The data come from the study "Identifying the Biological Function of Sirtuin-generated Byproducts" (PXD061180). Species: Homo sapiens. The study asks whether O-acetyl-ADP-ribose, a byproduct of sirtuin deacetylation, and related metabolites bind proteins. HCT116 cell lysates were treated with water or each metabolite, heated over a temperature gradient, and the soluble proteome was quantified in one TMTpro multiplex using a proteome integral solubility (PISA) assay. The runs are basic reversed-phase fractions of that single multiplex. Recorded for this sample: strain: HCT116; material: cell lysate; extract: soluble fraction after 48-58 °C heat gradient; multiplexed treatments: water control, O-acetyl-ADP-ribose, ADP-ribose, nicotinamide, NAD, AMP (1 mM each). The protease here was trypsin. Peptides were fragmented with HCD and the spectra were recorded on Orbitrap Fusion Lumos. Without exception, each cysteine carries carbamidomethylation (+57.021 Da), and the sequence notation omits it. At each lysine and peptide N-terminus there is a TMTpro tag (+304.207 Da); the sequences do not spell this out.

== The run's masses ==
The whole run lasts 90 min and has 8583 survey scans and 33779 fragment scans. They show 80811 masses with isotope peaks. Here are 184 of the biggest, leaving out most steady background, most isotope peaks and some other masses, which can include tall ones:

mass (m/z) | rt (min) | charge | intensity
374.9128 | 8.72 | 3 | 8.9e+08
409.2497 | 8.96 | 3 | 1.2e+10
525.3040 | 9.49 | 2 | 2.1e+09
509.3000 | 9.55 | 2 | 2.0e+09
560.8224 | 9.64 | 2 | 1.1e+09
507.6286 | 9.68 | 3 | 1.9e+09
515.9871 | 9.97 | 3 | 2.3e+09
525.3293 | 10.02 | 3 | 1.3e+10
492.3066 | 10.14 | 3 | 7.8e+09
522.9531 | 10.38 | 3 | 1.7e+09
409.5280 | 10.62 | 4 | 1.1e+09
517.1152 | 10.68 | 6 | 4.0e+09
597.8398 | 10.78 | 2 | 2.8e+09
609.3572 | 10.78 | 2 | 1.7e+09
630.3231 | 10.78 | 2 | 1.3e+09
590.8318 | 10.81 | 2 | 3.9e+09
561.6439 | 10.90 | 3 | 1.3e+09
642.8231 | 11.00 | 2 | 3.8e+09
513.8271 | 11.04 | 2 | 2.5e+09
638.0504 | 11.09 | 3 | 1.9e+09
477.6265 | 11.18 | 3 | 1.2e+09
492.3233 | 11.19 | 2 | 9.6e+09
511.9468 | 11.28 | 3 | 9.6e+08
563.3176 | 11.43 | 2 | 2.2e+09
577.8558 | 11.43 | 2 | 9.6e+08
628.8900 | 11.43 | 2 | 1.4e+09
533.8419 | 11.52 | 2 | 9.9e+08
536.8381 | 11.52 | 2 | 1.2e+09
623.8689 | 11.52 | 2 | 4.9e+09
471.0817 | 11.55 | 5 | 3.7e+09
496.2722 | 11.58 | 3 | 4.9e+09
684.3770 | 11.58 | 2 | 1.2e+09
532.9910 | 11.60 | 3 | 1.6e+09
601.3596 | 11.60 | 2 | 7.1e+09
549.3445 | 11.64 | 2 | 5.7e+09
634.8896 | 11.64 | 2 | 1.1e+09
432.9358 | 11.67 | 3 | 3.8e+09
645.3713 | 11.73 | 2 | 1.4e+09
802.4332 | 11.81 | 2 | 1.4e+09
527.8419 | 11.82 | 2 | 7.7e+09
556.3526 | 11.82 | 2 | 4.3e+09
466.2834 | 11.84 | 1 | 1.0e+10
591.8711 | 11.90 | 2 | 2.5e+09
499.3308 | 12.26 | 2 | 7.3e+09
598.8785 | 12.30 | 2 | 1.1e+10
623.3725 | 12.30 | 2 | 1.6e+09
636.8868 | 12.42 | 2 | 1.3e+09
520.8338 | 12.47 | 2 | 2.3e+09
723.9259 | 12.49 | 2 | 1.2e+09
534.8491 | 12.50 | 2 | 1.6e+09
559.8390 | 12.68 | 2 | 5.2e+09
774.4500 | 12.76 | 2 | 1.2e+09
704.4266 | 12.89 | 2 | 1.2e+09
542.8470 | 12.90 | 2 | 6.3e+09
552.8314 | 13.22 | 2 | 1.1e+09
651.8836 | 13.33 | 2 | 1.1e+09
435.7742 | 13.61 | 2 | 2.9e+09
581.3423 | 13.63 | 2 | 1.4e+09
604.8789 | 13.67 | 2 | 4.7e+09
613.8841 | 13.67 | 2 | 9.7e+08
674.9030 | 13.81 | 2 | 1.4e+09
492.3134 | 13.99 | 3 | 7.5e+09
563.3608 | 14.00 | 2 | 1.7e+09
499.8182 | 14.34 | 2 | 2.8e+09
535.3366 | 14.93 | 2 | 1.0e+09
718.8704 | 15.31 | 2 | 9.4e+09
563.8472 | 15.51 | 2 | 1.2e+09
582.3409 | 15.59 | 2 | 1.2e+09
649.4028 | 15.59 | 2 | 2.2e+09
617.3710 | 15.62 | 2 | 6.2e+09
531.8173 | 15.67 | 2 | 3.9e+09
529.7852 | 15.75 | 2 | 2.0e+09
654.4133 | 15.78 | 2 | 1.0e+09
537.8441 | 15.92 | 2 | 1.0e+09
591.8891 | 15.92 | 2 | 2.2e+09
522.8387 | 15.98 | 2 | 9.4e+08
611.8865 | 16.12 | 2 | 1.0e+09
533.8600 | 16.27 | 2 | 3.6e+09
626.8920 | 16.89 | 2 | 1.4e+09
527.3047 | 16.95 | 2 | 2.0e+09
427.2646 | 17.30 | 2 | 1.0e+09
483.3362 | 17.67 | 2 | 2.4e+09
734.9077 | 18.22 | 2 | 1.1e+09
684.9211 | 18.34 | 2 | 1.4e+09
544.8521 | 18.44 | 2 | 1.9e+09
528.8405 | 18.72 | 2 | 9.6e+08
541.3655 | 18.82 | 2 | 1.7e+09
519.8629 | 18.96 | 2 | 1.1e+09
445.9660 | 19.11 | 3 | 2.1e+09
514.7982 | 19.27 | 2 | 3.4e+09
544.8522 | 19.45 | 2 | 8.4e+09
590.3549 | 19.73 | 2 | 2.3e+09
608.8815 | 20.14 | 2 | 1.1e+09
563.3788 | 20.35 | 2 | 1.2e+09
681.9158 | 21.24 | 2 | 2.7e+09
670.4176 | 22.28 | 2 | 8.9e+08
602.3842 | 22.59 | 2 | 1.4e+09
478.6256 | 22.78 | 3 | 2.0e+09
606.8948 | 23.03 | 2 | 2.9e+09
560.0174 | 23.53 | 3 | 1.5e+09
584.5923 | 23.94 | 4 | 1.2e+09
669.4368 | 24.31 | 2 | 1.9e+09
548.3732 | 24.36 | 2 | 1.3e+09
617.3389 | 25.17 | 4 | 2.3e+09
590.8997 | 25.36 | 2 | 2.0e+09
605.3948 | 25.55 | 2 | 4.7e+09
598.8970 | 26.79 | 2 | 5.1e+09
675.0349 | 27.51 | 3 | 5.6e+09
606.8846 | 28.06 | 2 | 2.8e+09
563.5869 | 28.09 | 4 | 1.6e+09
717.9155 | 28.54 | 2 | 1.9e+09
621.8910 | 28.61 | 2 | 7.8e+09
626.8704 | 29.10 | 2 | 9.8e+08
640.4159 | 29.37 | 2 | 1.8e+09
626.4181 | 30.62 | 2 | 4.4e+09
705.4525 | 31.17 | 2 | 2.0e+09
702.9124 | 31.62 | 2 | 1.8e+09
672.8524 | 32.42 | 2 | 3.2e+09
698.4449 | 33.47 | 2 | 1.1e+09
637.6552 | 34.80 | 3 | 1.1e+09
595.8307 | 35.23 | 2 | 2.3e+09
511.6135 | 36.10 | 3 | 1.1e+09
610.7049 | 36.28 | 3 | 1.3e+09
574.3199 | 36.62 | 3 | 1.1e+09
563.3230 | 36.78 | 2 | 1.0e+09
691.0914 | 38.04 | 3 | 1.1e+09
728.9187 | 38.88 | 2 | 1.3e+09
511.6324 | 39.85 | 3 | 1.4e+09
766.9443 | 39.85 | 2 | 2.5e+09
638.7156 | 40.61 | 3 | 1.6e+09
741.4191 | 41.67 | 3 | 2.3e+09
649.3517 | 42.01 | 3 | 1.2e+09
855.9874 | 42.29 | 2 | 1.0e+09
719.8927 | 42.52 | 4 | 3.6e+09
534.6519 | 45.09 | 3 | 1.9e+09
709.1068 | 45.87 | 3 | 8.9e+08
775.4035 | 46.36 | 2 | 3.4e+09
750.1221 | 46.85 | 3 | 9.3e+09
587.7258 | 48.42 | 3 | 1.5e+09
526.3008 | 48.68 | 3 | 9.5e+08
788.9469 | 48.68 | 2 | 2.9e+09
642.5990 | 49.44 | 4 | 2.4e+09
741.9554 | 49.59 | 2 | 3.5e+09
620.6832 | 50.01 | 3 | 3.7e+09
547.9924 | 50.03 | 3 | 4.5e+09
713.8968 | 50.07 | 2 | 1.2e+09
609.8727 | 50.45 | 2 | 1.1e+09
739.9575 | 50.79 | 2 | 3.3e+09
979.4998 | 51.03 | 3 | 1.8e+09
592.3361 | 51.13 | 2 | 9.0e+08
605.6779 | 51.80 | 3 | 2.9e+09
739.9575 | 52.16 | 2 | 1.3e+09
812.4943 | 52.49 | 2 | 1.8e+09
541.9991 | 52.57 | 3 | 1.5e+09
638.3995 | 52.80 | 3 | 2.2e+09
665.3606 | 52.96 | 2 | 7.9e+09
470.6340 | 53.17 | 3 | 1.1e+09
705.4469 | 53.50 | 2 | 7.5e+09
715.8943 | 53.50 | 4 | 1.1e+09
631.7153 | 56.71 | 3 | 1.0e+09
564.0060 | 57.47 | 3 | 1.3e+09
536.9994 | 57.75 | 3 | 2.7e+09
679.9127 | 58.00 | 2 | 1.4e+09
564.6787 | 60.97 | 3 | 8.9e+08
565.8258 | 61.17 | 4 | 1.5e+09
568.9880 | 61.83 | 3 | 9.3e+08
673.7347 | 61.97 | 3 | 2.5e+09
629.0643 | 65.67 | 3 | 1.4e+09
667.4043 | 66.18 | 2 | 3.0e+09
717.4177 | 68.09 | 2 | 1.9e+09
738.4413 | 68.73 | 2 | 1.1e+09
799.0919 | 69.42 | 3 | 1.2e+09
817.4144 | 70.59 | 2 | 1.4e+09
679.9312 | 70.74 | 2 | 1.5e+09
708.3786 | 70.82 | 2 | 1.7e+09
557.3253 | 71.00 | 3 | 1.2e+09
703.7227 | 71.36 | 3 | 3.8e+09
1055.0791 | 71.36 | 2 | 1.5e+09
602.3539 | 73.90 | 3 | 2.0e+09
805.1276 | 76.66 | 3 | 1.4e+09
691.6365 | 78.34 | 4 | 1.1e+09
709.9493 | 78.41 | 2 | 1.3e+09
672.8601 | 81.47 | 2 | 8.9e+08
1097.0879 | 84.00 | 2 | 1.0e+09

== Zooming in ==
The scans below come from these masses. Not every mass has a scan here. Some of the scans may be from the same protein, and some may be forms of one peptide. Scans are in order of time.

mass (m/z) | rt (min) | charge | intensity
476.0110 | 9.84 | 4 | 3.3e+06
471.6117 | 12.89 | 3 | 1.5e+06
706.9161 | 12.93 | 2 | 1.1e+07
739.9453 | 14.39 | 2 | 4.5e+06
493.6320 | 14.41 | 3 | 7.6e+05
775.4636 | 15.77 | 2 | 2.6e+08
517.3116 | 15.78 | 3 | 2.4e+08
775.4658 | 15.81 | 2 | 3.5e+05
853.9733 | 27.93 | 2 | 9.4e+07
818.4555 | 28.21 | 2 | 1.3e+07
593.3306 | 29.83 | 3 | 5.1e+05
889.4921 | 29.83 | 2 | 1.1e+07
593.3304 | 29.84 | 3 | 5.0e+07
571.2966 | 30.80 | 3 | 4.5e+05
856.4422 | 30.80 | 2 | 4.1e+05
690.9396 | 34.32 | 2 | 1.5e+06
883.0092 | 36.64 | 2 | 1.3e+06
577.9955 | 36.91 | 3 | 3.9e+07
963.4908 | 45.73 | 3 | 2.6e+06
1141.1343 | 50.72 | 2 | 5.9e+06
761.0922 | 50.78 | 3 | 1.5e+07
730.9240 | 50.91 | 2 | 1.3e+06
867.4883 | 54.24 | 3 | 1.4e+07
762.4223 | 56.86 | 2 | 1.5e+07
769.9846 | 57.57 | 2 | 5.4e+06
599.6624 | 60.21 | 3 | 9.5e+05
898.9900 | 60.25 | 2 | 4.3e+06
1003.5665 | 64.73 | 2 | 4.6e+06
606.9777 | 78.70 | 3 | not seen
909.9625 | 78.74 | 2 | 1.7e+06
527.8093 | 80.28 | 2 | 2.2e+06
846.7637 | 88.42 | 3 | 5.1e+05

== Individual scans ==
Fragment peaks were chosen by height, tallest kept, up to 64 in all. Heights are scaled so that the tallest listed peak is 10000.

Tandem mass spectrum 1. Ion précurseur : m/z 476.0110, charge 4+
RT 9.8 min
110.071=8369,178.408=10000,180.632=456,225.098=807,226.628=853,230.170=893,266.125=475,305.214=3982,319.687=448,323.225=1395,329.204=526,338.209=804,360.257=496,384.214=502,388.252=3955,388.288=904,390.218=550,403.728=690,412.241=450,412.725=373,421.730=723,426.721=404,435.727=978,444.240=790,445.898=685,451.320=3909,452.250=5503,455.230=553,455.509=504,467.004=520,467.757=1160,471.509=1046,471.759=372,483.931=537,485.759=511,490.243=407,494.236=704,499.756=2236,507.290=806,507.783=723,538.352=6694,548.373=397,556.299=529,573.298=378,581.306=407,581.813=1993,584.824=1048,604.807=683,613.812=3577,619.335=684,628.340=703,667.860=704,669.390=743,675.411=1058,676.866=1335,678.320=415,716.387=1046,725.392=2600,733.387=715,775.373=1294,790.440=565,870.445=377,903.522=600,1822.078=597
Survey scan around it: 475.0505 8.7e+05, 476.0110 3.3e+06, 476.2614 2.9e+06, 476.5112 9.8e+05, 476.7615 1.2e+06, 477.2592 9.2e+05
Putative peptide: M[+15.9949]PPSHQLDHSK
Probability: 0.99
Fragment ions: imm(H) (110.071), int(SH) (225.098), int(HQ) (266.125), intact tag (305.214), y_3-H2O++ (329.204), y_3++ (338.209), y_7+++ (390.218), b_5-H2O++ (426.721), b_5++ (435.727), y_1+ (451.320), b_1+ (452.250), b_9+++ (455.230), parent-H2O++++ (471.509), parent-NH3++++ (471.759), y_10+++ (483.931), int(HQLD) (494.236), b_6++ (499.756), y_6-H2O++ (507.290), y_6-NH3++ (507.783), y_2+ (538.352), b_7++ (556.299), y_7++ (584.824), b_8-H2O++ (604.807), b_8++ (613.812), y_8-H2O++ (619.335), y_8++ (628.340), y_9-H2O++ (667.860), b_4-CH4SO+ (669.390), y_3+ (675.411), y_9++ (676.866), int(PSHQLD) (678.320), y_10-H2O++ (716.387), y_10++ (725.392), b_4+ (733.387), y_4+ (790.440), b_5+ (870.445), y_5+ (903.522)

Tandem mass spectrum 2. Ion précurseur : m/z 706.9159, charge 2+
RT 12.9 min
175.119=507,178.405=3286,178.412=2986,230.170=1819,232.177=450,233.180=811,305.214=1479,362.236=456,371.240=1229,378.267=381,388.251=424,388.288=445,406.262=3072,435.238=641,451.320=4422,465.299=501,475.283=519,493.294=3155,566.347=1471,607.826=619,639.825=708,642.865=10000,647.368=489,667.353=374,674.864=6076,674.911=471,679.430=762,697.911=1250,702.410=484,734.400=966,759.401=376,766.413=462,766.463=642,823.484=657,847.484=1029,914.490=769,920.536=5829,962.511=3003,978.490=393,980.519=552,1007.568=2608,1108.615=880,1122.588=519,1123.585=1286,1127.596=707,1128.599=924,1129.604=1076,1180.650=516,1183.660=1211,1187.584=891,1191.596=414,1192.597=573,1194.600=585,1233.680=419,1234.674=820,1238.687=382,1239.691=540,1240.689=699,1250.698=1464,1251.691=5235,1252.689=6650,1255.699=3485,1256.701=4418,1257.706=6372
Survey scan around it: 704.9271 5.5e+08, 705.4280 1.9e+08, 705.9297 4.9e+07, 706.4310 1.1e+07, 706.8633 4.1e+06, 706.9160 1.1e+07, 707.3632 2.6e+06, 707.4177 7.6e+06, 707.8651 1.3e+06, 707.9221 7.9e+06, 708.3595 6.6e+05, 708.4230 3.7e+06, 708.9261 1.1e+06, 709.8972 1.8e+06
Putative peptide: TSPGSLDK
Probability: 0.99
Fragment ions: intact tag (305.214), a_1+ (378.267), b_1+ (406.262), y_1+ (451.320), a_2+ (465.299), b_2-H2O+ (475.283), b_2+ (493.294), y_2+ (566.347), b_4+ (647.368), y_3+ (679.430), parent-H2O++ (697.911), b_5+ (734.400), y_4+ (766.463), y_5+ (823.484), b_6+ (847.484), y_6+ (920.536), b_7+ (962.511), y_7+ (1007.568)

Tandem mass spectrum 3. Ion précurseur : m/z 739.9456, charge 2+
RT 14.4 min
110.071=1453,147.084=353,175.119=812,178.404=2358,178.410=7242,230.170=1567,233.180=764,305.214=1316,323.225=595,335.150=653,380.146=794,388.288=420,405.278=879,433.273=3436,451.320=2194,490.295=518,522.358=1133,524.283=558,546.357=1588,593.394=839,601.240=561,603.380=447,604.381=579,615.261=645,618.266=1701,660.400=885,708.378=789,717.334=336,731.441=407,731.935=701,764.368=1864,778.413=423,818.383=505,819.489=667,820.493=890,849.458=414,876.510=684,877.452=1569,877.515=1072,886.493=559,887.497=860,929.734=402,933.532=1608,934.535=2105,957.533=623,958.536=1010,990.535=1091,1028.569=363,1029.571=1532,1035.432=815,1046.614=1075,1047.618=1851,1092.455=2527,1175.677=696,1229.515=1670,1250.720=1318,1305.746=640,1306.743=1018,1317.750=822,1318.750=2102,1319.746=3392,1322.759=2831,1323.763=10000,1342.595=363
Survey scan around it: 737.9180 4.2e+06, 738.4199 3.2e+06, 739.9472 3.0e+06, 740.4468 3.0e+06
Putative peptide: QLGGPEAAK
Probability: 0.99
Fragment ions: intact tag (305.214), a_1+ (405.278), b_1+ (433.273), y_1+ (451.320), y_2+ (522.358), b_2+ (546.357), y_3+ (593.394), b_3+ (603.380), b_4+ (660.400), y_5+ (819.489), y_6+ (876.510), b_6+ (886.493), y_7+ (933.532), b_7+ (957.533), b_8+ (1028.569), y_8+ (1046.614)

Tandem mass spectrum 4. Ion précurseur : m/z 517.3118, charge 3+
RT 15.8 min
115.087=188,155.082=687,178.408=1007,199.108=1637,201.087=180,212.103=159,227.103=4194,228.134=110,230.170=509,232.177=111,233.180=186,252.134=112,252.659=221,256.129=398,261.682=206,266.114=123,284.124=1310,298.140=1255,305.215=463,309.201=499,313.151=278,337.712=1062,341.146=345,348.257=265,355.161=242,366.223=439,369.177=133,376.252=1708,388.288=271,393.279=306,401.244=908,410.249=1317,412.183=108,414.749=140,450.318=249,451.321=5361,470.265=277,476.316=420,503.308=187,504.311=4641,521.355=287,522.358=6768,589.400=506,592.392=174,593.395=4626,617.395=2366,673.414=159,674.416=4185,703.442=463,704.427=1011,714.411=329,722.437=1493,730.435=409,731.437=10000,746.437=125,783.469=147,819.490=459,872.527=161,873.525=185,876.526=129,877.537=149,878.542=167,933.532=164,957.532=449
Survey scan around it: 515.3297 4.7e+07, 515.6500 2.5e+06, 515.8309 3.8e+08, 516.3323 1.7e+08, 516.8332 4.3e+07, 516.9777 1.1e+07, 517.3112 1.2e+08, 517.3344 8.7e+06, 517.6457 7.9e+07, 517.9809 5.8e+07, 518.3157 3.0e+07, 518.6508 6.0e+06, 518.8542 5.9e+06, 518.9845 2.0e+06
Relative to scan 3, the neutral mass is about 71.04 Da heavier. The peaks in common include scan 3's y_1+, y_2+, y_3+, y_5+ and y_7+. Shifted by that mass: scan 3's b_1+ to 504.311 (b_2+ here), b_2+ to 617.395 (b_3+ here), b_3+ to 674.416 (b_4+ here), b_4+ to 731.437 (b_5+ here), b_6+ to 957.532 (b_7+ here).
Putative peptide: AQLGGPEAAK
Probability: 0.99
Fragment ions: int(GP) (155.082), int(PE-CO) (199.108), int(EA) (201.087), int(GGP) (212.103), int(PE) (227.103), int(LGG) (228.134), y_2++ (261.682), int(GPE-H2O) (266.114), int(GPE) (284.124), int(PEA) (298.140), intact tag (305.215), int(GGPE) (341.146), a_1+ (348.257), int(GPEA) (355.161), int(PEAA) (369.177), b_1+ (376.252), y_5-H2O++ (401.244), y_5++ (410.249), y_1+ (451.321), a_2+ (476.316), b_2+ (504.311), y_2+ (522.358), a_3+ (589.400), y_3+ (593.395), b_3+ (617.395), b_4+ (674.416), a_5+ (703.442), y_4-H2O+ (704.427), b_5-NH3+ (714.411), y_4+ (722.437), b_5+ (731.437), y_5+ (819.490), y_7+ (933.532), b_7+ (957.532)

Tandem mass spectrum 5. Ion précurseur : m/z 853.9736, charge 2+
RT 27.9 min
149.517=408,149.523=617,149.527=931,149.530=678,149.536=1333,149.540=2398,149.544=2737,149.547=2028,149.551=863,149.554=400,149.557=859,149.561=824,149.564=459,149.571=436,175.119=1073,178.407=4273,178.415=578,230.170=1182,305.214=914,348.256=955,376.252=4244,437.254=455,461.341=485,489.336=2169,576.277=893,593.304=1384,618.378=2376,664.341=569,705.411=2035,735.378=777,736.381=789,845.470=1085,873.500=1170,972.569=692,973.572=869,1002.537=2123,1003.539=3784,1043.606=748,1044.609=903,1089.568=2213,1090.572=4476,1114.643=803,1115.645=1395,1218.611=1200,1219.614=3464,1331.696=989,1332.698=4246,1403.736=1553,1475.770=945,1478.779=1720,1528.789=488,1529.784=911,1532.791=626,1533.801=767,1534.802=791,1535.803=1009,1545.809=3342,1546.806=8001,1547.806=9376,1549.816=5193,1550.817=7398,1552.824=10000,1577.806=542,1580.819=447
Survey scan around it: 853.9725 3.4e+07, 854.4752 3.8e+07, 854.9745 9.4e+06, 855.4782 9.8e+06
Putative peptide: AIESPAVAAPAYSR
Probability: 0.99
Fragment ions: y_1+ (175.119), intact tag (305.214), a_1+ (348.256), b_1+ (376.252), a_2+ (461.341), b_2+ (489.336), y_5-NH3+ (576.277), y_5+ (593.304), b_3+ (618.378), y_6+ (664.341), b_4+ (705.411), y_7+ (735.378), b_6+ (873.500), b_7+ (972.569), y_10+ (1002.537), b_8+ (1043.606), b_8+ M+1 (1044.609), y_11+ (1089.568), b_9+ (1114.643), y_12+ (1218.611), y_13+ (1331.696)

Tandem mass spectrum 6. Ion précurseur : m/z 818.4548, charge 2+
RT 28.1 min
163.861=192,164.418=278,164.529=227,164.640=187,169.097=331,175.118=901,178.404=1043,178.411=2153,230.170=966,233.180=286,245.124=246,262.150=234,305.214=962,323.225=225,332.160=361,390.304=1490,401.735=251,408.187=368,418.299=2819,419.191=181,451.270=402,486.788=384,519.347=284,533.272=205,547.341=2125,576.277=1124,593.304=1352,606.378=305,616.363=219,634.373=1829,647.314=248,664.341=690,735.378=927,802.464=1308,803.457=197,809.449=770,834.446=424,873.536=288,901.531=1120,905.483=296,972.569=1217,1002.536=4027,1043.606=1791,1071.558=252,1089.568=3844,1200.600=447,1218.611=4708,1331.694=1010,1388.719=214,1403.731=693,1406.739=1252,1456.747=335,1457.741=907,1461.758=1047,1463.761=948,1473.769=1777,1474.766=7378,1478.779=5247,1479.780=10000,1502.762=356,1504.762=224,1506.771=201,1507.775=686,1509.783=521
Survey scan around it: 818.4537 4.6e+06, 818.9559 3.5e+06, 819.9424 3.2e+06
Compared with scan 5, this peptide measures about 71.04 Da lighter. The peaks in common include that scan's y_1+, y_5+, y_6+, y_7+, y_10+, y_11+ and y_12+. Moved by the same mass: that scan's b_2+ to 418.299 (b_1+ here), b_3+ to 547.341 (b_2+ here), b_4+ to 634.373 (b_3+ here), b_6+ to 802.464 (b_5+ here), b_7+ to 901.531 (b_6+ here).
Putative peptide: IESPAVAAPAYSR
Probability: 0.99
Fragment ions: int(PA) (169.097), y_1+ (175.118), y_2-NH3+ (245.124), y_2+ (262.150), intact tag (305.214), int(PAY) (332.160), a_1+ (390.304), y_3-NH3+ (408.187), b_1+ (418.299), int(PAYS) (419.191), a_2+ (519.347), b_2+ (547.341), y_5-NH3+ (576.277), y_5+ (593.304), a_3+ (606.378), b_3-H2O+ (616.363), b_3+ (634.373), y_6-NH3+ (647.314), y_6+ (664.341), y_7+ (735.378), b_5+ (802.464), parent-H2O++ (809.449), y_8+ (834.446), a_6+ (873.536), b_6+ (901.531), y_9+ (905.483), b_7+ (972.569), y_10+ (1002.536), b_8+ (1043.606), y_11-H2O+ (1071.558), y_11+ (1089.568), y_12-H2O+ (1200.600), y_12+ (1218.611)

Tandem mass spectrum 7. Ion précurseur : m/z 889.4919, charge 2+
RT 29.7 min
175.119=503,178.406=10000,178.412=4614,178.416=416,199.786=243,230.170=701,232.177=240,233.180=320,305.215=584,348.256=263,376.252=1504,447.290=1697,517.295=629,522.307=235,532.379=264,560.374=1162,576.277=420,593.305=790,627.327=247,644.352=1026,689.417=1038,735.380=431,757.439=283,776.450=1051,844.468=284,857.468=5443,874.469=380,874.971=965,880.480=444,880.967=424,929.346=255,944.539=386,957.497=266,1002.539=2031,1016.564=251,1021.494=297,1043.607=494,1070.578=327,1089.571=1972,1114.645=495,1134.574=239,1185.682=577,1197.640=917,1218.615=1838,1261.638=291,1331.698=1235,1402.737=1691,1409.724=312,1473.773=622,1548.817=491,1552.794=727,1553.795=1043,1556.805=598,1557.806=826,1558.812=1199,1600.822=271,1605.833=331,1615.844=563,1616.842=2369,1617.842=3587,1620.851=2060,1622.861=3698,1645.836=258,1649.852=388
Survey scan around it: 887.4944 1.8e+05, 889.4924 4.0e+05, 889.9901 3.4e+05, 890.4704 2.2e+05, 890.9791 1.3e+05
Against scan 5, the neutral mass is about 71.04 Da heavier. The peaks in common include scan 5's b_1+, y_1+, y_5+, y_7+, y_10+, y_11+, y_12+ and y_13+. Moved by the same mass: that scan's b_2+ to 560.374 (b_3+ here), b_3+ to 689.417 (b_4+ here), b_4+ to 776.450 (b_5+ here), b_6+ to 944.539 (b_7+ here), b_7+ to 1043.607 (b_8+ here).
Putative peptide: AAIESPAVAAPAYSR
Probability: 0.99
Fragment ions: y_1+ (175.119), intact tag (305.215), a_1+ (348.256), b_1+ (376.252), b_2+ (447.290), a_3+ (532.379), b_3+ (560.374), y_5-NH3+ (576.277), y_5+ (593.305), b_4+ (689.417), y_7+ (735.380), b_5+ (776.450), b_7+ (944.539), y_10+ (1002.539), b_8+ (1043.607), y_11+ (1089.571), b_9+ (1114.645), b_10+ (1185.682), y_12+ (1218.615), y_13+ (1331.698), y_14+ (1402.737)

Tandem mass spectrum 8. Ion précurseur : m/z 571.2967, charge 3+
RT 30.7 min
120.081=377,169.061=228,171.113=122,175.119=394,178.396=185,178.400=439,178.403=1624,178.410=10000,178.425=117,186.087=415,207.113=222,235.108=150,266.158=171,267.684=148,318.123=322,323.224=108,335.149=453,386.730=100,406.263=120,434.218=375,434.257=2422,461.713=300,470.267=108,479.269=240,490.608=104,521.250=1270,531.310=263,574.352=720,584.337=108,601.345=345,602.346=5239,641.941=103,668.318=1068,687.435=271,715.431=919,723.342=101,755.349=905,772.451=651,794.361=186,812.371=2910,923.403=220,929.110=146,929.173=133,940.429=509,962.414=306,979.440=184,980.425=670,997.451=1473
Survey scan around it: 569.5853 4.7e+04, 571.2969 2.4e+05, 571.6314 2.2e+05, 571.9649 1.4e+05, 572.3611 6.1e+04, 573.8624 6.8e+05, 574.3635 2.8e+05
Putative peptide: EPALGQGSFSVCR
Probability: 0.99
Fragment ions: imm(F) (120.081), int(LG) (171.113), y_1+ (175.119), int(GQ) (186.087), int(SF-CO) (207.113), int(SF) (235.108), y_2-NH3+ (318.123), y_2+ (335.149), a_1+ (406.263), y_3+ (434.218), b_1+ (434.257), y_8-H2O++ (461.713), y_4+ (521.250), b_2+ (531.310), a_3+ (574.352), b_3-H2O+ (584.337), b_3+ (602.346), y_5+ (668.318), a_4+ (687.435), b_4+ (715.431), y_6+ (755.349), b_5+ (772.451), y_7-H2O+ (794.361), y_7+ (812.371), y_8-NH3+ (923.403), y_8+ (940.429), y_9-H2O+ (979.440), y_9-NH3+ (980.425), y_9+ (997.451)

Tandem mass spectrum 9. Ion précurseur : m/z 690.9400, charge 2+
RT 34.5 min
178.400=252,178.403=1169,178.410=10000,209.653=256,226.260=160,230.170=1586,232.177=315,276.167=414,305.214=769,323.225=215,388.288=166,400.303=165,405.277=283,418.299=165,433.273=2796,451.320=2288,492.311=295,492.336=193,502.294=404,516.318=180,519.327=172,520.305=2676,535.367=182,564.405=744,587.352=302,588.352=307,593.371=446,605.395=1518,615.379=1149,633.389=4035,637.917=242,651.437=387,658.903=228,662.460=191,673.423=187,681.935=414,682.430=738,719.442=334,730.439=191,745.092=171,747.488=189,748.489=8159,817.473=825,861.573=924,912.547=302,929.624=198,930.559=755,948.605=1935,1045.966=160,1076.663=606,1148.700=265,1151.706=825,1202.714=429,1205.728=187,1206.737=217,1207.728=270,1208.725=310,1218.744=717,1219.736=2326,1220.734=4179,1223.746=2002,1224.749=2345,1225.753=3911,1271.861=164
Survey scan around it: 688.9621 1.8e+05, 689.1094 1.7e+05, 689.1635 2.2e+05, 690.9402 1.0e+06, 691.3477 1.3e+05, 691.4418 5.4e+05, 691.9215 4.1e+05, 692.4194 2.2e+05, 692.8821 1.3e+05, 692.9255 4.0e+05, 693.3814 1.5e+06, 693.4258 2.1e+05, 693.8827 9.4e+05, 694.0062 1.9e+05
Putative peptide: QSLPSLK
Probability: 0.99
Fragment ions: intact tag (305.214), a_1+ (405.277), b_1+ (433.273), y_1+ (451.320), a_2+ (492.311), b_2-H2O+ (502.294), b_2+ (520.305), y_2+ (564.405), a_3+ (605.395), b_3-H2O+ (615.379), b_3+ (633.389), y_3+ (651.437), parent-H2O++ (681.935), parent-NH3++ (682.430), b_4+ (730.439), y_4+ (748.489), b_5+ (817.473), y_5+ (861.573), b_6-H2O+ (912.547), b_6+ (930.559), y_6+ (948.605)

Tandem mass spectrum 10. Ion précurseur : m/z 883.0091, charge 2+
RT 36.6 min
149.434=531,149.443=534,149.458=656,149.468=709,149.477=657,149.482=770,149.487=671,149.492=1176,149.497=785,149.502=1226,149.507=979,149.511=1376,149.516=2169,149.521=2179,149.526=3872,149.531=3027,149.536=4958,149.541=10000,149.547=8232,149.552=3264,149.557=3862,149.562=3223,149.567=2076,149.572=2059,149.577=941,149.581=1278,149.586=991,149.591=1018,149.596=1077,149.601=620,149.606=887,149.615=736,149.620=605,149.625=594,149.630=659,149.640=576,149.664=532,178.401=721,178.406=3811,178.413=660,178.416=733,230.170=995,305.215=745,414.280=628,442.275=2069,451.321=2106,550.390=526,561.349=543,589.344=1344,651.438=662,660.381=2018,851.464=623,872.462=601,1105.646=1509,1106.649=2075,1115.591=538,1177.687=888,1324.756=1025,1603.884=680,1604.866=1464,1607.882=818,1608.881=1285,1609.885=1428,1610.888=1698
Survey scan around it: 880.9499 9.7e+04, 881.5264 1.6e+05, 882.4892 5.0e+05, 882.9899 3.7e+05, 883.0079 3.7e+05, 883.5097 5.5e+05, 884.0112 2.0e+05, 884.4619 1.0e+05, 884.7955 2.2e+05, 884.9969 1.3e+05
Putative peptide: HFAPDELTVK
Probability: 0.90
Fragment ions: intact tag (305.215), a_1+ (414.280), b_1+ (442.275), y_1+ (451.321), y_2+ (550.390), a_2+ (561.349), b_2+ (589.344), y_3+ (651.438), b_3+ (660.381), b_5+ (872.462), y_7+ (1105.646), y_7+ M+1 (1106.649)

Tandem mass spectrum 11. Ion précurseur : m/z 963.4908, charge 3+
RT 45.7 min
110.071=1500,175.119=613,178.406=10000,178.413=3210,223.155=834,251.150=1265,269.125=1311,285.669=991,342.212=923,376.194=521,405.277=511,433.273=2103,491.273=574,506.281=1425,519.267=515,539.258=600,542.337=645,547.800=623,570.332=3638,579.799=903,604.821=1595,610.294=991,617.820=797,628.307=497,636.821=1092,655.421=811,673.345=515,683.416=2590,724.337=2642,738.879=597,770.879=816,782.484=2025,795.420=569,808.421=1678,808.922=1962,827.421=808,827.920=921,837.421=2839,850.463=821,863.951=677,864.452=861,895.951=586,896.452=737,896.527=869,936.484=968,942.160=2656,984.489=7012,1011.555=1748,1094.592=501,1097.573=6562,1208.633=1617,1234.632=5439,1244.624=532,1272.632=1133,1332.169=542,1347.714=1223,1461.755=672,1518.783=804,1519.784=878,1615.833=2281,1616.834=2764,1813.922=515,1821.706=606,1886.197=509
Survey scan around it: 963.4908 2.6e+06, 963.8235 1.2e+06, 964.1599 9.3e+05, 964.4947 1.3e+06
Putative peptide: QHIVNDM[+15.9949]NPGNLHLFINAYNSR isolated at M+1
Probability: 0.99
Fragment ions: imm(H) (110.071), y_1+ (175.119), int(HI-CO) (223.155), int(HI) (251.150), int(NPG) (269.125), b_2++ (285.669), b_3++ (342.212), y_3+ (376.194), a_1+ (405.277), b_1+ (433.273), b_6++ (506.281), int(PGNLH) (519.267), y_4+ (539.258), a_2+ (542.337), b_2+ (570.332), b_7++ (579.799), y_5+ (610.294), y_10++ (617.820), b_8-NH3++ (628.307), b_8++ (636.821), a_3+ (655.421), b_3+ (683.416), y_6+ (724.337), b_11++ (770.879), b_4+ (782.484), y_14++ (808.421), y_14++ M+1 (808.922), b_12++ (827.421), b_12++ M+1 (827.920), y_7+ (837.421), b_13++ (895.951), b_13++ M+1 (896.452), b_5+ (896.527), y_8+ (984.489), b_6+ (1011.555), b_7-CH4SO+ (1094.592), y_9+ (1097.573), b_8-CH4SO+ (1208.633), y_10+ (1234.632), b_8+ (1272.632), y_11+ (1347.714), y_12+ (1461.755), y_13+ (1518.783), y_13+ M+1 (1519.784), y_14+ (1615.833), y_14+ M+1 (1616.834)

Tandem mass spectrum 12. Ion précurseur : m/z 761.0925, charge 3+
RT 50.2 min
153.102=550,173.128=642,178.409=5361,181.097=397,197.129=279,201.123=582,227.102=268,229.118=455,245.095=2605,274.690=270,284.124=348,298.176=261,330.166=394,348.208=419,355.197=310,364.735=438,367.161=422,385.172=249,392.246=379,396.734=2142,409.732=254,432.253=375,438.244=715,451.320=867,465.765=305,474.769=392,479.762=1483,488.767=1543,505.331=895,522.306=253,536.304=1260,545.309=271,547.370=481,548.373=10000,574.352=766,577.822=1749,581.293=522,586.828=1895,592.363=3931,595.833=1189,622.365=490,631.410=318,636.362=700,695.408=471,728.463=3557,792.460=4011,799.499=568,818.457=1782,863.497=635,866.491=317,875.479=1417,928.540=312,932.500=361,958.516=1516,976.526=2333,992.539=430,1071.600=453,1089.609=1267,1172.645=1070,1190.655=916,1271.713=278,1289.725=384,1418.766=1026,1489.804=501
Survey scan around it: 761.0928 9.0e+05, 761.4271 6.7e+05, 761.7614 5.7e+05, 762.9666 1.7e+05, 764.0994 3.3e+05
Putative peptide: SLSPEGTLTVEAPM[+15.9949]PK
Probability: 0.99
Fragment ions: int(LS-CO) (173.128), int(LS) (201.123), int(PE) (227.102), int(VE) (229.118), int(PM[+15.9949]) (245.095), y_2++ (274.690), int(PEG) (284.124), int(LSP) (298.176), int(TVE) (330.166), y_3++ (348.208), y_4-CH4SO++ (364.735), int(PEGT) (385.172), b_1+ (392.246), y_4++ (396.734), y_5++ (432.253), y_1+ (451.320), b_2+ (505.331), y_2+ (548.373), b_3-H2O+ (574.352), b_3+ (592.363), y_3-CH4SO+ (631.410), y_3+ (695.408), y_4-CH4SO+ (728.463), y_4+ (792.460), y_5-CH4SO+ (799.499), b_5+ (818.457), y_5+ (863.497), b_6+ (875.479), y_6-CH4SO+ (928.540), b_7-H2O+ (958.516), b_7+ (976.526), y_6+ (992.539), b_8-H2O+ (1071.600), b_8+ (1089.609), b_9-H2O+ (1172.645), b_9+ (1190.655), b_10-H2O+ (1271.713), b_10+ (1289.725), b_11+ (1418.766), b_12+ (1489.804)

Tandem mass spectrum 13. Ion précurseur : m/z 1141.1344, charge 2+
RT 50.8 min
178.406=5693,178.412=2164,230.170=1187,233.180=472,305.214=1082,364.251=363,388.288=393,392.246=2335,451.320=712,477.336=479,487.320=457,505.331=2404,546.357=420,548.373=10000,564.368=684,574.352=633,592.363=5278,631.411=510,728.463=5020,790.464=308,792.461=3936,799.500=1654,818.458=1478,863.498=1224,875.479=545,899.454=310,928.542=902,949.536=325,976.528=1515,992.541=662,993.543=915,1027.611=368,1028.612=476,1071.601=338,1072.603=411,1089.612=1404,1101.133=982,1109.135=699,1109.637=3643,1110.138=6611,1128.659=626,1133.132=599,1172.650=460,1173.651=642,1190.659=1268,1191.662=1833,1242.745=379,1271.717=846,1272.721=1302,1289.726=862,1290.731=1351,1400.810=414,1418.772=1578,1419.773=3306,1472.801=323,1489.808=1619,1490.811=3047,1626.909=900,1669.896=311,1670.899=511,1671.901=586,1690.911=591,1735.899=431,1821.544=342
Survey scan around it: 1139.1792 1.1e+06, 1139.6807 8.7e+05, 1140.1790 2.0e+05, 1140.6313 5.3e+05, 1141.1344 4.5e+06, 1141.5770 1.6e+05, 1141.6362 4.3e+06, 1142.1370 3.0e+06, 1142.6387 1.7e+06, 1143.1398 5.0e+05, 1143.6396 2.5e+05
The same neutral mass as scan 12, in a different charge state. Shared peaks include that scan's b_10+, b_11+, b_12+, y_1+, y_2+, y_4+, y_5+ and y_6+.
Putative peptide: SLSPEGTLTVEAPM[+15.9949]PK
Probability: 0.95
Fragment ions: intact tag (305.214), a_1+ (364.251), b_1+ (392.246), y_1+ (451.320), a_2+ (477.336), b_2-H2O+ (487.320), b_2+ (505.331), y_2+ (548.373), a_3+ (564.368), b_3-H2O+ (574.352), b_3+ (592.363), y_3-CH4SO+ (631.411), y_4-CH4SO+ (728.463), a_5+ (790.464), y_4+ (792.461), y_5-CH4SO+ (799.500), b_5+ (818.458), y_5+ (863.498), b_6+ (875.479), y_6-CH4SO+ (928.542), b_7+ (976.528), y_6+ (992.541), y_7-CH4SO+ (1027.611), b_8-H2O+ (1071.601), b_8-H2O+ M+1 (1072.603), b_8+ (1089.612), parent-CH4SO++ (1109.135), y_8-CH4SO+ (1128.659), b_9-H2O+ (1172.650), b_9-H2O+ M+1 (1173.651), b_9+ (1190.659), b_9+ M+1 (1191.662), b_10-H2O+ (1271.717), b_10-H2O+ M+1 (1272.721), b_10+ (1289.726), b_10+ M+1 (1290.731), b_11+ (1418.772), b_12+ (1489.808), b_14-CH4SO+ (1669.896), b_14-CH4SO+ M+1 (1670.899), y_13-H2O+ (1671.901)

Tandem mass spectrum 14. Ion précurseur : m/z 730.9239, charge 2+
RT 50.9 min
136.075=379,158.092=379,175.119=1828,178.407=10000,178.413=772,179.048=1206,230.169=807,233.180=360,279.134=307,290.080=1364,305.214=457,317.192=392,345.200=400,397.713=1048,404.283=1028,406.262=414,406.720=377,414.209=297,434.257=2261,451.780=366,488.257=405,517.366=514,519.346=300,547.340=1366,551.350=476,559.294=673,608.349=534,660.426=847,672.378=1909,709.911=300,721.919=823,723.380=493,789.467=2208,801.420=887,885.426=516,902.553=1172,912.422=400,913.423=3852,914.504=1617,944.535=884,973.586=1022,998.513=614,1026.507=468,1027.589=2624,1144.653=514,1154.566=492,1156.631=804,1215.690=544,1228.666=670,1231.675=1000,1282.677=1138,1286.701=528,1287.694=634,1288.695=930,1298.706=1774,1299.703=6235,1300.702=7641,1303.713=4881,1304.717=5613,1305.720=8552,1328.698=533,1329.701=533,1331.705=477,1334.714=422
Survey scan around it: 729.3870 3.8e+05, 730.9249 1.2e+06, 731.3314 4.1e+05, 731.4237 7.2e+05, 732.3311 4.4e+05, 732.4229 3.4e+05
Putative peptide: EILELAGNAAR
Probability: 0.99
Fragment ions: y_1-NH3+ (158.092), y_1+ (175.119), intact tag (305.214), y_3+ (317.192), a_1+ (406.262), y_4-NH3+ (414.209), b_1+ (434.257), y_5+ (488.257), a_2+ (519.346), b_2+ (547.340), y_6+ (559.294), b_3+ (660.426), y_7+ (672.378), parent-H2O++ (721.919), b_4+ (789.467), y_8+ (801.420), b_5+ (902.553), y_9+ (914.504), b_6+ (973.586), y_10+ (1027.589), b_8+ (1144.653), b_9+ (1215.690)

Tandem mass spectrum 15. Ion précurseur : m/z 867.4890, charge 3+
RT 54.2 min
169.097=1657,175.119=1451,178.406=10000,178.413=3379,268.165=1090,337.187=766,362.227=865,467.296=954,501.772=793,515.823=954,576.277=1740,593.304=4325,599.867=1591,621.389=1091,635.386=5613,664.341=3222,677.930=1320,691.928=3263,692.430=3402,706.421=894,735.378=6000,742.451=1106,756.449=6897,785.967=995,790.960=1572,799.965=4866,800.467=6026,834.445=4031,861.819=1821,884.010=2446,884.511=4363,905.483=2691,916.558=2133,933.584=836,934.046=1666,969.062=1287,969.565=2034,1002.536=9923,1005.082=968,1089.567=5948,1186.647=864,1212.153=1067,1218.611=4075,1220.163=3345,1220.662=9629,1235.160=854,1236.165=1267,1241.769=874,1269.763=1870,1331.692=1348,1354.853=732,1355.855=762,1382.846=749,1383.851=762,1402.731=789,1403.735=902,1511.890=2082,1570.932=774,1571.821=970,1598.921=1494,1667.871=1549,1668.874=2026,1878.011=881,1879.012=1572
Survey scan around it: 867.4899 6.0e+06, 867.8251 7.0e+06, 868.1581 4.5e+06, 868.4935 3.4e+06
Against scan 7, this peptide measures about 822.48 Da heavier. The peaks in common include scan 7's y_1+, y_5+, y_7+, y_10+, y_11+, y_12+, y_13+ and y_14+. Shifted by that mass: scan 7's b_2+ to 1269.763 (b_9+ here), b_3+ to 1382.846 (b_10+ here), b_4+ to 1511.890 (b_11+ here), b_5+ to 1598.921 (b_12+ here).
Putative peptide: YVRPLPPAAIESPAVAAPAYSR
Probability: 0.99
Fragment ions: int(PA) (169.097), y_1+ (175.119), int(PAV) (268.165), int(PPAA) (337.187), b_3++ (362.227), b_5++ (467.296), y_10++ (501.772), b_6++ (515.823), y_5-NH3+ (576.277), y_5+ (593.304), b_8++ (599.867), b_9++ (635.386), y_6+ (664.341), b_10++ (691.928), b_10++ M+1 (692.430), b_3-NH3+ (706.421), y_7+ (735.378), b_11++ (756.449), b_12-H2O++ (790.960), b_12++ (799.965), b_12++ M+1 (800.467), y_8+ (834.445), parent-NH3+++ (861.819), b_14++ (884.010), b_14++ M+1 (884.511), y_9+ (905.483), b_5-NH3+ (916.558), b_5+ (933.584), b_16++ (969.062), b_16++ M+1 (969.565), y_10+ (1002.536), y_11+ (1089.567), y_12+ (1218.611), a_9+ (1241.769), b_9+ (1269.763), y_13+ (1331.692), a_10+ (1354.853), a_10+ M+1 (1355.855), b_10+ (1382.846), b_10+ M+1 (1383.851), y_14+ (1402.731), y_14+ M+1 (1403.735), b_11+ (1511.890), a_12+ (1570.932), b_12+ (1598.921), y_17+ (1667.871), y_17+ M+1 (1668.874), y_19+ (1878.011), y_19+ M+1 (1879.012)

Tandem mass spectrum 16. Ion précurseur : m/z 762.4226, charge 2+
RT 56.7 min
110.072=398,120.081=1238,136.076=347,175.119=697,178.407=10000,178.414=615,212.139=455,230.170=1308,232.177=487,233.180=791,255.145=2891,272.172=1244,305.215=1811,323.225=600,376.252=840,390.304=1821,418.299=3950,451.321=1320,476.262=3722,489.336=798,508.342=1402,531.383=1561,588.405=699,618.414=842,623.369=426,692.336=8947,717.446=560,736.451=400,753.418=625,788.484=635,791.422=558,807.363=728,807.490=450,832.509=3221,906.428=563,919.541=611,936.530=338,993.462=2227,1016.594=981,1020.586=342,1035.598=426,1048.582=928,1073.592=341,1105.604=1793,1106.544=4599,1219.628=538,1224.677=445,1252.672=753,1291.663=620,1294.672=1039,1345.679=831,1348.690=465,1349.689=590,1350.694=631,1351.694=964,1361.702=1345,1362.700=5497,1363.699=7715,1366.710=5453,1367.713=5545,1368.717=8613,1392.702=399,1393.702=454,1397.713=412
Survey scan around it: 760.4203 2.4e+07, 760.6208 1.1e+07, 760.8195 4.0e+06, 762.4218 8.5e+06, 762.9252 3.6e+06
Putative peptide: ILSVDSEGFPR
Probability: 0.99
Fragment ions: imm(F) (120.081), y_1+ (175.119), y_2-NH3+ (255.145), y_2+ (272.172), intact tag (305.215), a_1+ (390.304), b_1+ (418.299), y_4+ (476.262), b_2+ (531.383), b_3+ (618.414), y_6+ (692.336), parent-H2O++ (753.418), y_7+ (807.363), b_5+ (832.509), y_8+ (906.428), b_6+ (919.541), y_9+ (993.462), a_7+ (1020.586), b_7+ (1048.582), b_8+ (1105.604), y_10+ (1106.544), a_9+ (1224.677), b_9+ (1252.672)

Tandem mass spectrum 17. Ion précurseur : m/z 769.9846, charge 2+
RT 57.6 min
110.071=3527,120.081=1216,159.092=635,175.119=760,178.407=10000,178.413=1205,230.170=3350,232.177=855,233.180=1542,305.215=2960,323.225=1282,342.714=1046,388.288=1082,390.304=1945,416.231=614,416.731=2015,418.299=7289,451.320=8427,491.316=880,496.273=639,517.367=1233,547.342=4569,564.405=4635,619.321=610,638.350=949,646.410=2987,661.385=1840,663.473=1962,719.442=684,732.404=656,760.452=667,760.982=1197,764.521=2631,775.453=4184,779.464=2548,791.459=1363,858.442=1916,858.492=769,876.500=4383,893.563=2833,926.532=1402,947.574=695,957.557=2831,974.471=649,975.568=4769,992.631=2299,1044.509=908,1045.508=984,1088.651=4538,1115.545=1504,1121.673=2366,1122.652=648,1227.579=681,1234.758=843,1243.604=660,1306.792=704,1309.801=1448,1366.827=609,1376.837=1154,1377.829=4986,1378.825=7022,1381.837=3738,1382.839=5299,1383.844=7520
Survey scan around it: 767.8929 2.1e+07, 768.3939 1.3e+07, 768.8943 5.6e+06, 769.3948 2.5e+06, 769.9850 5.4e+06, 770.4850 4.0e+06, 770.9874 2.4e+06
Putative peptide: LEVETVIK
Probability: 0.99
Fragment ions: intact tag (305.215), a_1+ (390.304), b_1+ (418.299), y_1+ (451.320), b_2+ (547.342), y_2+ (564.405), b_3+ (646.410), y_3+ (663.473), parent-H2O++ (760.982), y_4+ (764.521), b_4+ (775.453), b_5-H2O+ (858.492), b_5+ (876.500), y_5+ (893.563), a_6+ (947.574), b_6-H2O+ (957.557), b_6+ (975.568), y_6+ (992.631), b_7+ (1088.651), y_7+ (1121.673)

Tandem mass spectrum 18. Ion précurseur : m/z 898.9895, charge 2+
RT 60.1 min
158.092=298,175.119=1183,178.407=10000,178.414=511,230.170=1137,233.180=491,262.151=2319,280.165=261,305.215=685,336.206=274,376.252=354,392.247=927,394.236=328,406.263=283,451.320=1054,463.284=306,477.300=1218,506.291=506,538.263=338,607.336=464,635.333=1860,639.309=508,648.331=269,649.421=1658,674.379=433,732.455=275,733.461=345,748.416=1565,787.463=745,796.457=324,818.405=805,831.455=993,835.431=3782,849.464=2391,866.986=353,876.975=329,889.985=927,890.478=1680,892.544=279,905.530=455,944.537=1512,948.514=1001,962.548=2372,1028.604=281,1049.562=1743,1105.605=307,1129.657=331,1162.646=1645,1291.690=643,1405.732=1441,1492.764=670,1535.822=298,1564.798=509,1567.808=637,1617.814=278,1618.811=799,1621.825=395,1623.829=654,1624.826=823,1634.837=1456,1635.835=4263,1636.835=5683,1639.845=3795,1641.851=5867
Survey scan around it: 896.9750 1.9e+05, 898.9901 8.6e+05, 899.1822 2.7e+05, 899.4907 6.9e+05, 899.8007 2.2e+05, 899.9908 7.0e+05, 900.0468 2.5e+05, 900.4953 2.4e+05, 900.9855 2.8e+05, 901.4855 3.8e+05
Putative peptide: SNEITIPVTFESR
Probability: 0.99
Fragment ions: y_1-NH3+ (158.092), y_1+ (175.119), y_2+ (262.151), intact tag (305.215), b_1+ (392.247), b_2+ (506.291), y_4+ (538.263), a_3+ (607.336), b_3+ (635.333), y_5+ (639.309), b_4+ (748.416), y_7-NH3+ (818.405), b_5-H2O+ (831.455), y_7+ (835.431), b_5+ (849.464), parent-H2O++ (889.985), parent-NH3++ (890.478), b_6-H2O+ (944.537), y_8+ (948.514), b_6+ (962.548), y_9+ (1049.562), y_10+ (1162.646), y_11+ (1291.690), y_12+ (1405.732), b_11+ (1535.822)

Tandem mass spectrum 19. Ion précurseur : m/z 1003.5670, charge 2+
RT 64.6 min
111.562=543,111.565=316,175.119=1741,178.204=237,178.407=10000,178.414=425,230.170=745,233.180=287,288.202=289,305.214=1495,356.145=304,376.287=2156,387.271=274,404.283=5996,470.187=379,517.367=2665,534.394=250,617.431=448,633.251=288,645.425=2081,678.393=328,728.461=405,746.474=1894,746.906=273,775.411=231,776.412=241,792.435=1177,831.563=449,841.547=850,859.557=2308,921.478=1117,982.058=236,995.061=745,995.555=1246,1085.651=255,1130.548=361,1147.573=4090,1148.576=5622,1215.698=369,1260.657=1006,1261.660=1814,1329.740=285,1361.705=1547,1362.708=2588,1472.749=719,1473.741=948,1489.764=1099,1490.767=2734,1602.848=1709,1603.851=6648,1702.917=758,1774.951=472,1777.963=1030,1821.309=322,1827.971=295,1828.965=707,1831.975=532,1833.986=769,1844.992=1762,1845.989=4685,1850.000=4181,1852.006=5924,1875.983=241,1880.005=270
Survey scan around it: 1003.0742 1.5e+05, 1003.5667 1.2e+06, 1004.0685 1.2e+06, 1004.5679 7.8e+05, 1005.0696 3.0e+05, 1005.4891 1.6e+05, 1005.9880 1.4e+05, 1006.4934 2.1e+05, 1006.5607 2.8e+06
Putative peptide: VLQTLPEENYQVLR
Probability: 0.99
Fragment ions: y_1+ (175.119), y_2+ (288.202), intact tag (305.214), int(PEE) (356.145), a_1+ (376.287), y_3+ (387.271), b_1+ (404.283), int(PEEN) (470.187), b_2+ (517.367), a_3+ (617.431), int(PEENY) (633.251), b_3+ (645.425), y_5+ (678.393), b_4-H2O+ (728.461), b_4+ (746.474), y_6-NH3+ (775.411), y_6+ (792.435), a_5+ (831.563), b_5-H2O+ (841.547), b_5+ (859.557), y_7+ (921.478), parent-NH3++ (995.061), parent-NH3++ M+1 (995.555), b_7+ (1085.651), y_9-NH3+ (1130.548), y_9+ (1147.573), y_9+ M+1 (1148.576), y_10+ (1260.657), y_11+ (1361.705), y_12-NH3+ (1472.749), y_12-NH3+ M+1 (1473.741), y_12+ (1489.764), y_13+ (1602.848)

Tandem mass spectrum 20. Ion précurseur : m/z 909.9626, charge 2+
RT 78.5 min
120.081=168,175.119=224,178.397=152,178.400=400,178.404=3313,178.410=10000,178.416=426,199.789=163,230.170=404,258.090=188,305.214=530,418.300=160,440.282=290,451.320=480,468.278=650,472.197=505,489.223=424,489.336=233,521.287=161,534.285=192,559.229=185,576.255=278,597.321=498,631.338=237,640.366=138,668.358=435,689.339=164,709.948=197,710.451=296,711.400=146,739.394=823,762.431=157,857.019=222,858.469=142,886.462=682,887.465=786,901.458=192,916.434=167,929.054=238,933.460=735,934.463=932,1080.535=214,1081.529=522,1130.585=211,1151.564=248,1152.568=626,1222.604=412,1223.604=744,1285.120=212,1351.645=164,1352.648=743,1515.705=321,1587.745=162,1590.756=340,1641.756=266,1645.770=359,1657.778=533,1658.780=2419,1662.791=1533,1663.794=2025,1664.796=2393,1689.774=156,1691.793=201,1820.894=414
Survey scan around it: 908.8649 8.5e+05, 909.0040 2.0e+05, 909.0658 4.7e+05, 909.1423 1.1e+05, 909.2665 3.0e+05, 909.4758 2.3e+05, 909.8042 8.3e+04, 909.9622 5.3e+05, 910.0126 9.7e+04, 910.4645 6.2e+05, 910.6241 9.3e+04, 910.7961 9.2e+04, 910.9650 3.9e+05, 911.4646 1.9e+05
Putative peptide: YEAAFPFLSPCGR
Probability: 0.99
Fragment ions: imm(F) (120.081), y_1+ (175.119), intact tag (305.214), a_1+ (440.282), b_1+ (468.278), y_4-NH3+ (472.197), y_4+ (489.223), y_5-NH3+ (559.229), y_5+ (576.255), b_2+ (597.321), a_3+ (640.366), b_3+ (668.358), y_6+ (689.339), a_4+ (711.400), b_4+ (739.394), a_5+ (858.469), b_5+ (886.462), y_8-NH3+ (916.434), y_8+ (933.460), y_9+ (1080.535), b_7+ (1130.585), y_10+ (1151.564), y_11+ (1222.604), y_12+ (1351.645)

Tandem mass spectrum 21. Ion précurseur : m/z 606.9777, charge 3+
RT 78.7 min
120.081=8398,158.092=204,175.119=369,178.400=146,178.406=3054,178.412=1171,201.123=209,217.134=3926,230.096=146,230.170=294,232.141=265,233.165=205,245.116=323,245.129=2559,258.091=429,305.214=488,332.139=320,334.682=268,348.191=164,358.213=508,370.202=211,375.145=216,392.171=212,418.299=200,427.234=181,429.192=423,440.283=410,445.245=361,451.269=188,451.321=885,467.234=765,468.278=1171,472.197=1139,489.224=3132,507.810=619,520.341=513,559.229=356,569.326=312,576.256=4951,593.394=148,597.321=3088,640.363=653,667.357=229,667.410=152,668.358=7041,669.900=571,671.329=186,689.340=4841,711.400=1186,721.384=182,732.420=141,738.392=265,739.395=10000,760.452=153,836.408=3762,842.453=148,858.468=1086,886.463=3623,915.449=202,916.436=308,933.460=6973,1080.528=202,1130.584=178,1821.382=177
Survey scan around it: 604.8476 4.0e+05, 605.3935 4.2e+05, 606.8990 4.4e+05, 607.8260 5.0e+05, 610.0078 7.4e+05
Same neutral mass as scan 20, at another charge and at about the same time. Shared peaks include that scan's b_5+, b_7+, y_1+, y_4+, y_5+, y_6+, y_8+ and y_9+.
Putative peptide: YEAAFPFLSPCGR
Probability: 0.99
Fragment ions: imm(F) (120.081), y_1-NH3+ (158.092), y_1+ (175.119), int(LS) (201.123), int(FP-CO) (217.134), int(PC-CO) (230.096), y_2+ (232.141), y_4++ (245.116), int(FP) (245.129), int(PC) (258.091), intact tag (305.214), int(FLS) (348.191), int(PFL) (358.213), y_3-NH3+ (375.145), y_3+ (392.171), a_1+ (440.283), int(PFLS) (445.245), y_8++ (467.234), b_1+ (468.278), y_4-NH3+ (472.197), y_4+ (489.224), y_5-NH3+ (559.229), a_2+ (569.326), y_5+ (576.256), b_2+ (597.321), a_3+ (640.363), b_3+ (668.358), y_6-H2O+ (671.329), y_6+ (689.340), a_4+ (711.400), b_4-H2O+ (721.384), b_4+ (739.395), y_7+ (836.408), a_5+ (858.468), b_5+ (886.463), y_8-H2O+ (915.449), y_8-NH3+ (916.436), y_8+ (933.460), y_9+ (1080.528), b_7+ (1130.584)

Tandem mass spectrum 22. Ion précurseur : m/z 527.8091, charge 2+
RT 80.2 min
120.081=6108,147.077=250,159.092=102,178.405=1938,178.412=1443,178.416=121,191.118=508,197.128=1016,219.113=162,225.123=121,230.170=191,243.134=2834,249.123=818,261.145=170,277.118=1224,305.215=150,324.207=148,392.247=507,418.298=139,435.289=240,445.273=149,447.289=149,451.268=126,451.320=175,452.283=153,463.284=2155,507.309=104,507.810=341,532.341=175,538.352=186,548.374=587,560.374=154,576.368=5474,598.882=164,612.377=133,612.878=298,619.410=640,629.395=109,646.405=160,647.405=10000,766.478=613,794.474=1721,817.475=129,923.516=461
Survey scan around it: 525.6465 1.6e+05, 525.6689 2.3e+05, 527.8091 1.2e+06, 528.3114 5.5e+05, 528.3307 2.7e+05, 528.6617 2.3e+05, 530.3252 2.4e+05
Putative peptide: SALAFEL
Probability: 0.99
Fragment ions: imm(F) (120.081), int(AF-CO) (191.118), int(AF) (219.113), y_2-H2O+ (243.134), int(FE-CO) (249.123), y_2+ (261.145), int(FE) (277.118), intact tag (305.215), b_1+ (392.247), a_2+ (435.289), b_2-H2O+ (445.273), b_2+ (463.284), a_3+ (548.374), b_3+ (576.368), a_4+ (619.410), b_4-H2O+ (629.395), b_4+ (647.405), a_5+ (766.478), b_5+ (794.474), b_6+ (923.516)

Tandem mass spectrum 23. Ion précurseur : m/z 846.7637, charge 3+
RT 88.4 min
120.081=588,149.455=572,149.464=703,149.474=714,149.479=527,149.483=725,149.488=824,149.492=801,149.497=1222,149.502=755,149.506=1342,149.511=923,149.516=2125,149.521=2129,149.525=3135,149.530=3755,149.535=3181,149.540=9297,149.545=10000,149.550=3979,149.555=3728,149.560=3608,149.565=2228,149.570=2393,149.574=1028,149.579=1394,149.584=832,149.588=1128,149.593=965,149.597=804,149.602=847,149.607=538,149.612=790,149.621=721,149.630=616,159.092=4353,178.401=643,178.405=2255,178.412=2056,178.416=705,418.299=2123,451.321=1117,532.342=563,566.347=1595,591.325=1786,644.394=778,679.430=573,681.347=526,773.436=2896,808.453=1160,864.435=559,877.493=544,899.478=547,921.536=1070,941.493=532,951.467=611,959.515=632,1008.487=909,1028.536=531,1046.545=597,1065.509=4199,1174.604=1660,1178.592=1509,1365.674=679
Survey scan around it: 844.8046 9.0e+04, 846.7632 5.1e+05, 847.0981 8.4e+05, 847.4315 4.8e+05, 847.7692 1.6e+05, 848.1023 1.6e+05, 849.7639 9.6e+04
Putative peptide: LPEEWSQWLGGSSWPGYVR
Probability: 0.99
Fragment ions: imm(W) (159.092), b_1+ (418.299), y_5+ (591.325), b_3+ (644.394), b_4+ (773.436), y_7+ (864.435), y_8+ (951.467), b_5+ (959.515), y_9+ (1008.487), b_6-H2O+ (1028.536), b_6+ (1046.545), y_10+ (1065.509), b_7+ (1174.604), y_11+ (1178.592)

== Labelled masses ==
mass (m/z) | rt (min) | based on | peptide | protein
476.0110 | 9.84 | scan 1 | M[+15.9949]PPSHQLDHSK | ARHGAP1
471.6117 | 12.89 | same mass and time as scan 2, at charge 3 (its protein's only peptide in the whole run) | TSPGSLDK | MRRF (rests on one peptide)
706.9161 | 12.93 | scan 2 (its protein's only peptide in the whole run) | TSPGSLDK | MRRF (rests on one peptide)
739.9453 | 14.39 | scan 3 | QLGGPEAAK | HSPB1
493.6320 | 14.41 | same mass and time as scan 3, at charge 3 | QLGGPEAAK | HSPB1
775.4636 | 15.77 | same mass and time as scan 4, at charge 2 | AQLGGPEAAK | HSPB1
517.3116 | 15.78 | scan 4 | AQLGGPEAAK | HSPB1
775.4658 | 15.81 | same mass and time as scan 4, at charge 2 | AQLGGPEAAK | HSPB1
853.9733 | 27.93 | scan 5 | AIESPAVAAPAYSR | HSPB1
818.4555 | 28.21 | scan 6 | IESPAVAAPAYSR | HSPB1
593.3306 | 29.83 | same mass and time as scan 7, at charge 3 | AAIESPAVAAPAYSR | HSPB1
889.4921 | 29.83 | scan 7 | AAIESPAVAAPAYSR | HSPB1
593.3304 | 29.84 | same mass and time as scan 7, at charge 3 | AAIESPAVAAPAYSR | HSPB1
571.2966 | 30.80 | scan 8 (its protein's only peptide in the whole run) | EPALGQGSFSVCR | RPS6KA4 (rests on one peptide)
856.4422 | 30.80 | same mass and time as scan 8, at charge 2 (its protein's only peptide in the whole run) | EPALGQGSFSVCR | RPS6KA4 (rests on one peptide)
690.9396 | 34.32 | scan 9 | QSLPSLK | UTRN
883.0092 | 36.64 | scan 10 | HFAPDELTVK | HSPB1
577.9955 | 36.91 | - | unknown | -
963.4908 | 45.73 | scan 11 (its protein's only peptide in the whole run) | QHIVNDM[+15.9949]NPGNLHLFINAYNSR isolated at M+1 | NDRG1 (rests on one peptide)
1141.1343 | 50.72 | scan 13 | SLSPEGTLTVEAPM[+15.9949]PK | HSPB1
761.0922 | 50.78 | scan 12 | SLSPEGTLTVEAPM[+15.9949]PK | HSPB1
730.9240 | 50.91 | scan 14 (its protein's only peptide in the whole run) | EILELAGNAAR | H2AC21 (or a close relative) (rests on one peptide)
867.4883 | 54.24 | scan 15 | YVRPLPPAAIESPAVAAPAYSR | HSPB1
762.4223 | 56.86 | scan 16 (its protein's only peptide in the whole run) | ILSVDSEGFPR | BRAT1 (rests on one peptide)
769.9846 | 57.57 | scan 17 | LEVETVIK | UTRN
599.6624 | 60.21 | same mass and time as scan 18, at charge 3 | SNEITIPVTFESR | HSPB1
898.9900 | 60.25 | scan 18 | SNEITIPVTFESR | HSPB1
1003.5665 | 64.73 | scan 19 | VLQTLPEENYQVLR | ARHGAP1
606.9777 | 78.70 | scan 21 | YEAAFPFLSPCGR | C8orf82
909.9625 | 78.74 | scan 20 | YEAAFPFLSPCGR | C8orf82
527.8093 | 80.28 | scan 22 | SALAFEL | C8orf82
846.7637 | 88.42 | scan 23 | LPEEWSQWLGGSSWPGYVR | HSPB1

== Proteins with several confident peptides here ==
- Scans 1 and 19: 2 peptides of Rho GTPase-activating protein 1 (ARHGAP1, Q07960). These scans cover residues 93-103 and 356-369 of its 439 residues.
- Scans 3, 4, 5, 6, 7, 10, 12, 13, 15, 18 and 23: 10 peptides of Heat shock protein beta-1 (HSPB1, P04792). These scans cover residues 38-75, 103-112, 156-171 and 176-198 of its 205 residues.
- Scans 9 and 17: 2 peptides of Utrophin (UTRN, P46939). These scans cover residues 832-838 and 1490-1497 of its 3433 residues.
- Scans 20, 21 and 22: 2 peptides of UPF0598 protein C8orf82 (C8orf82, Q6P1X6). These scans cover residues 88-100 and 170-176 of its 216 residues.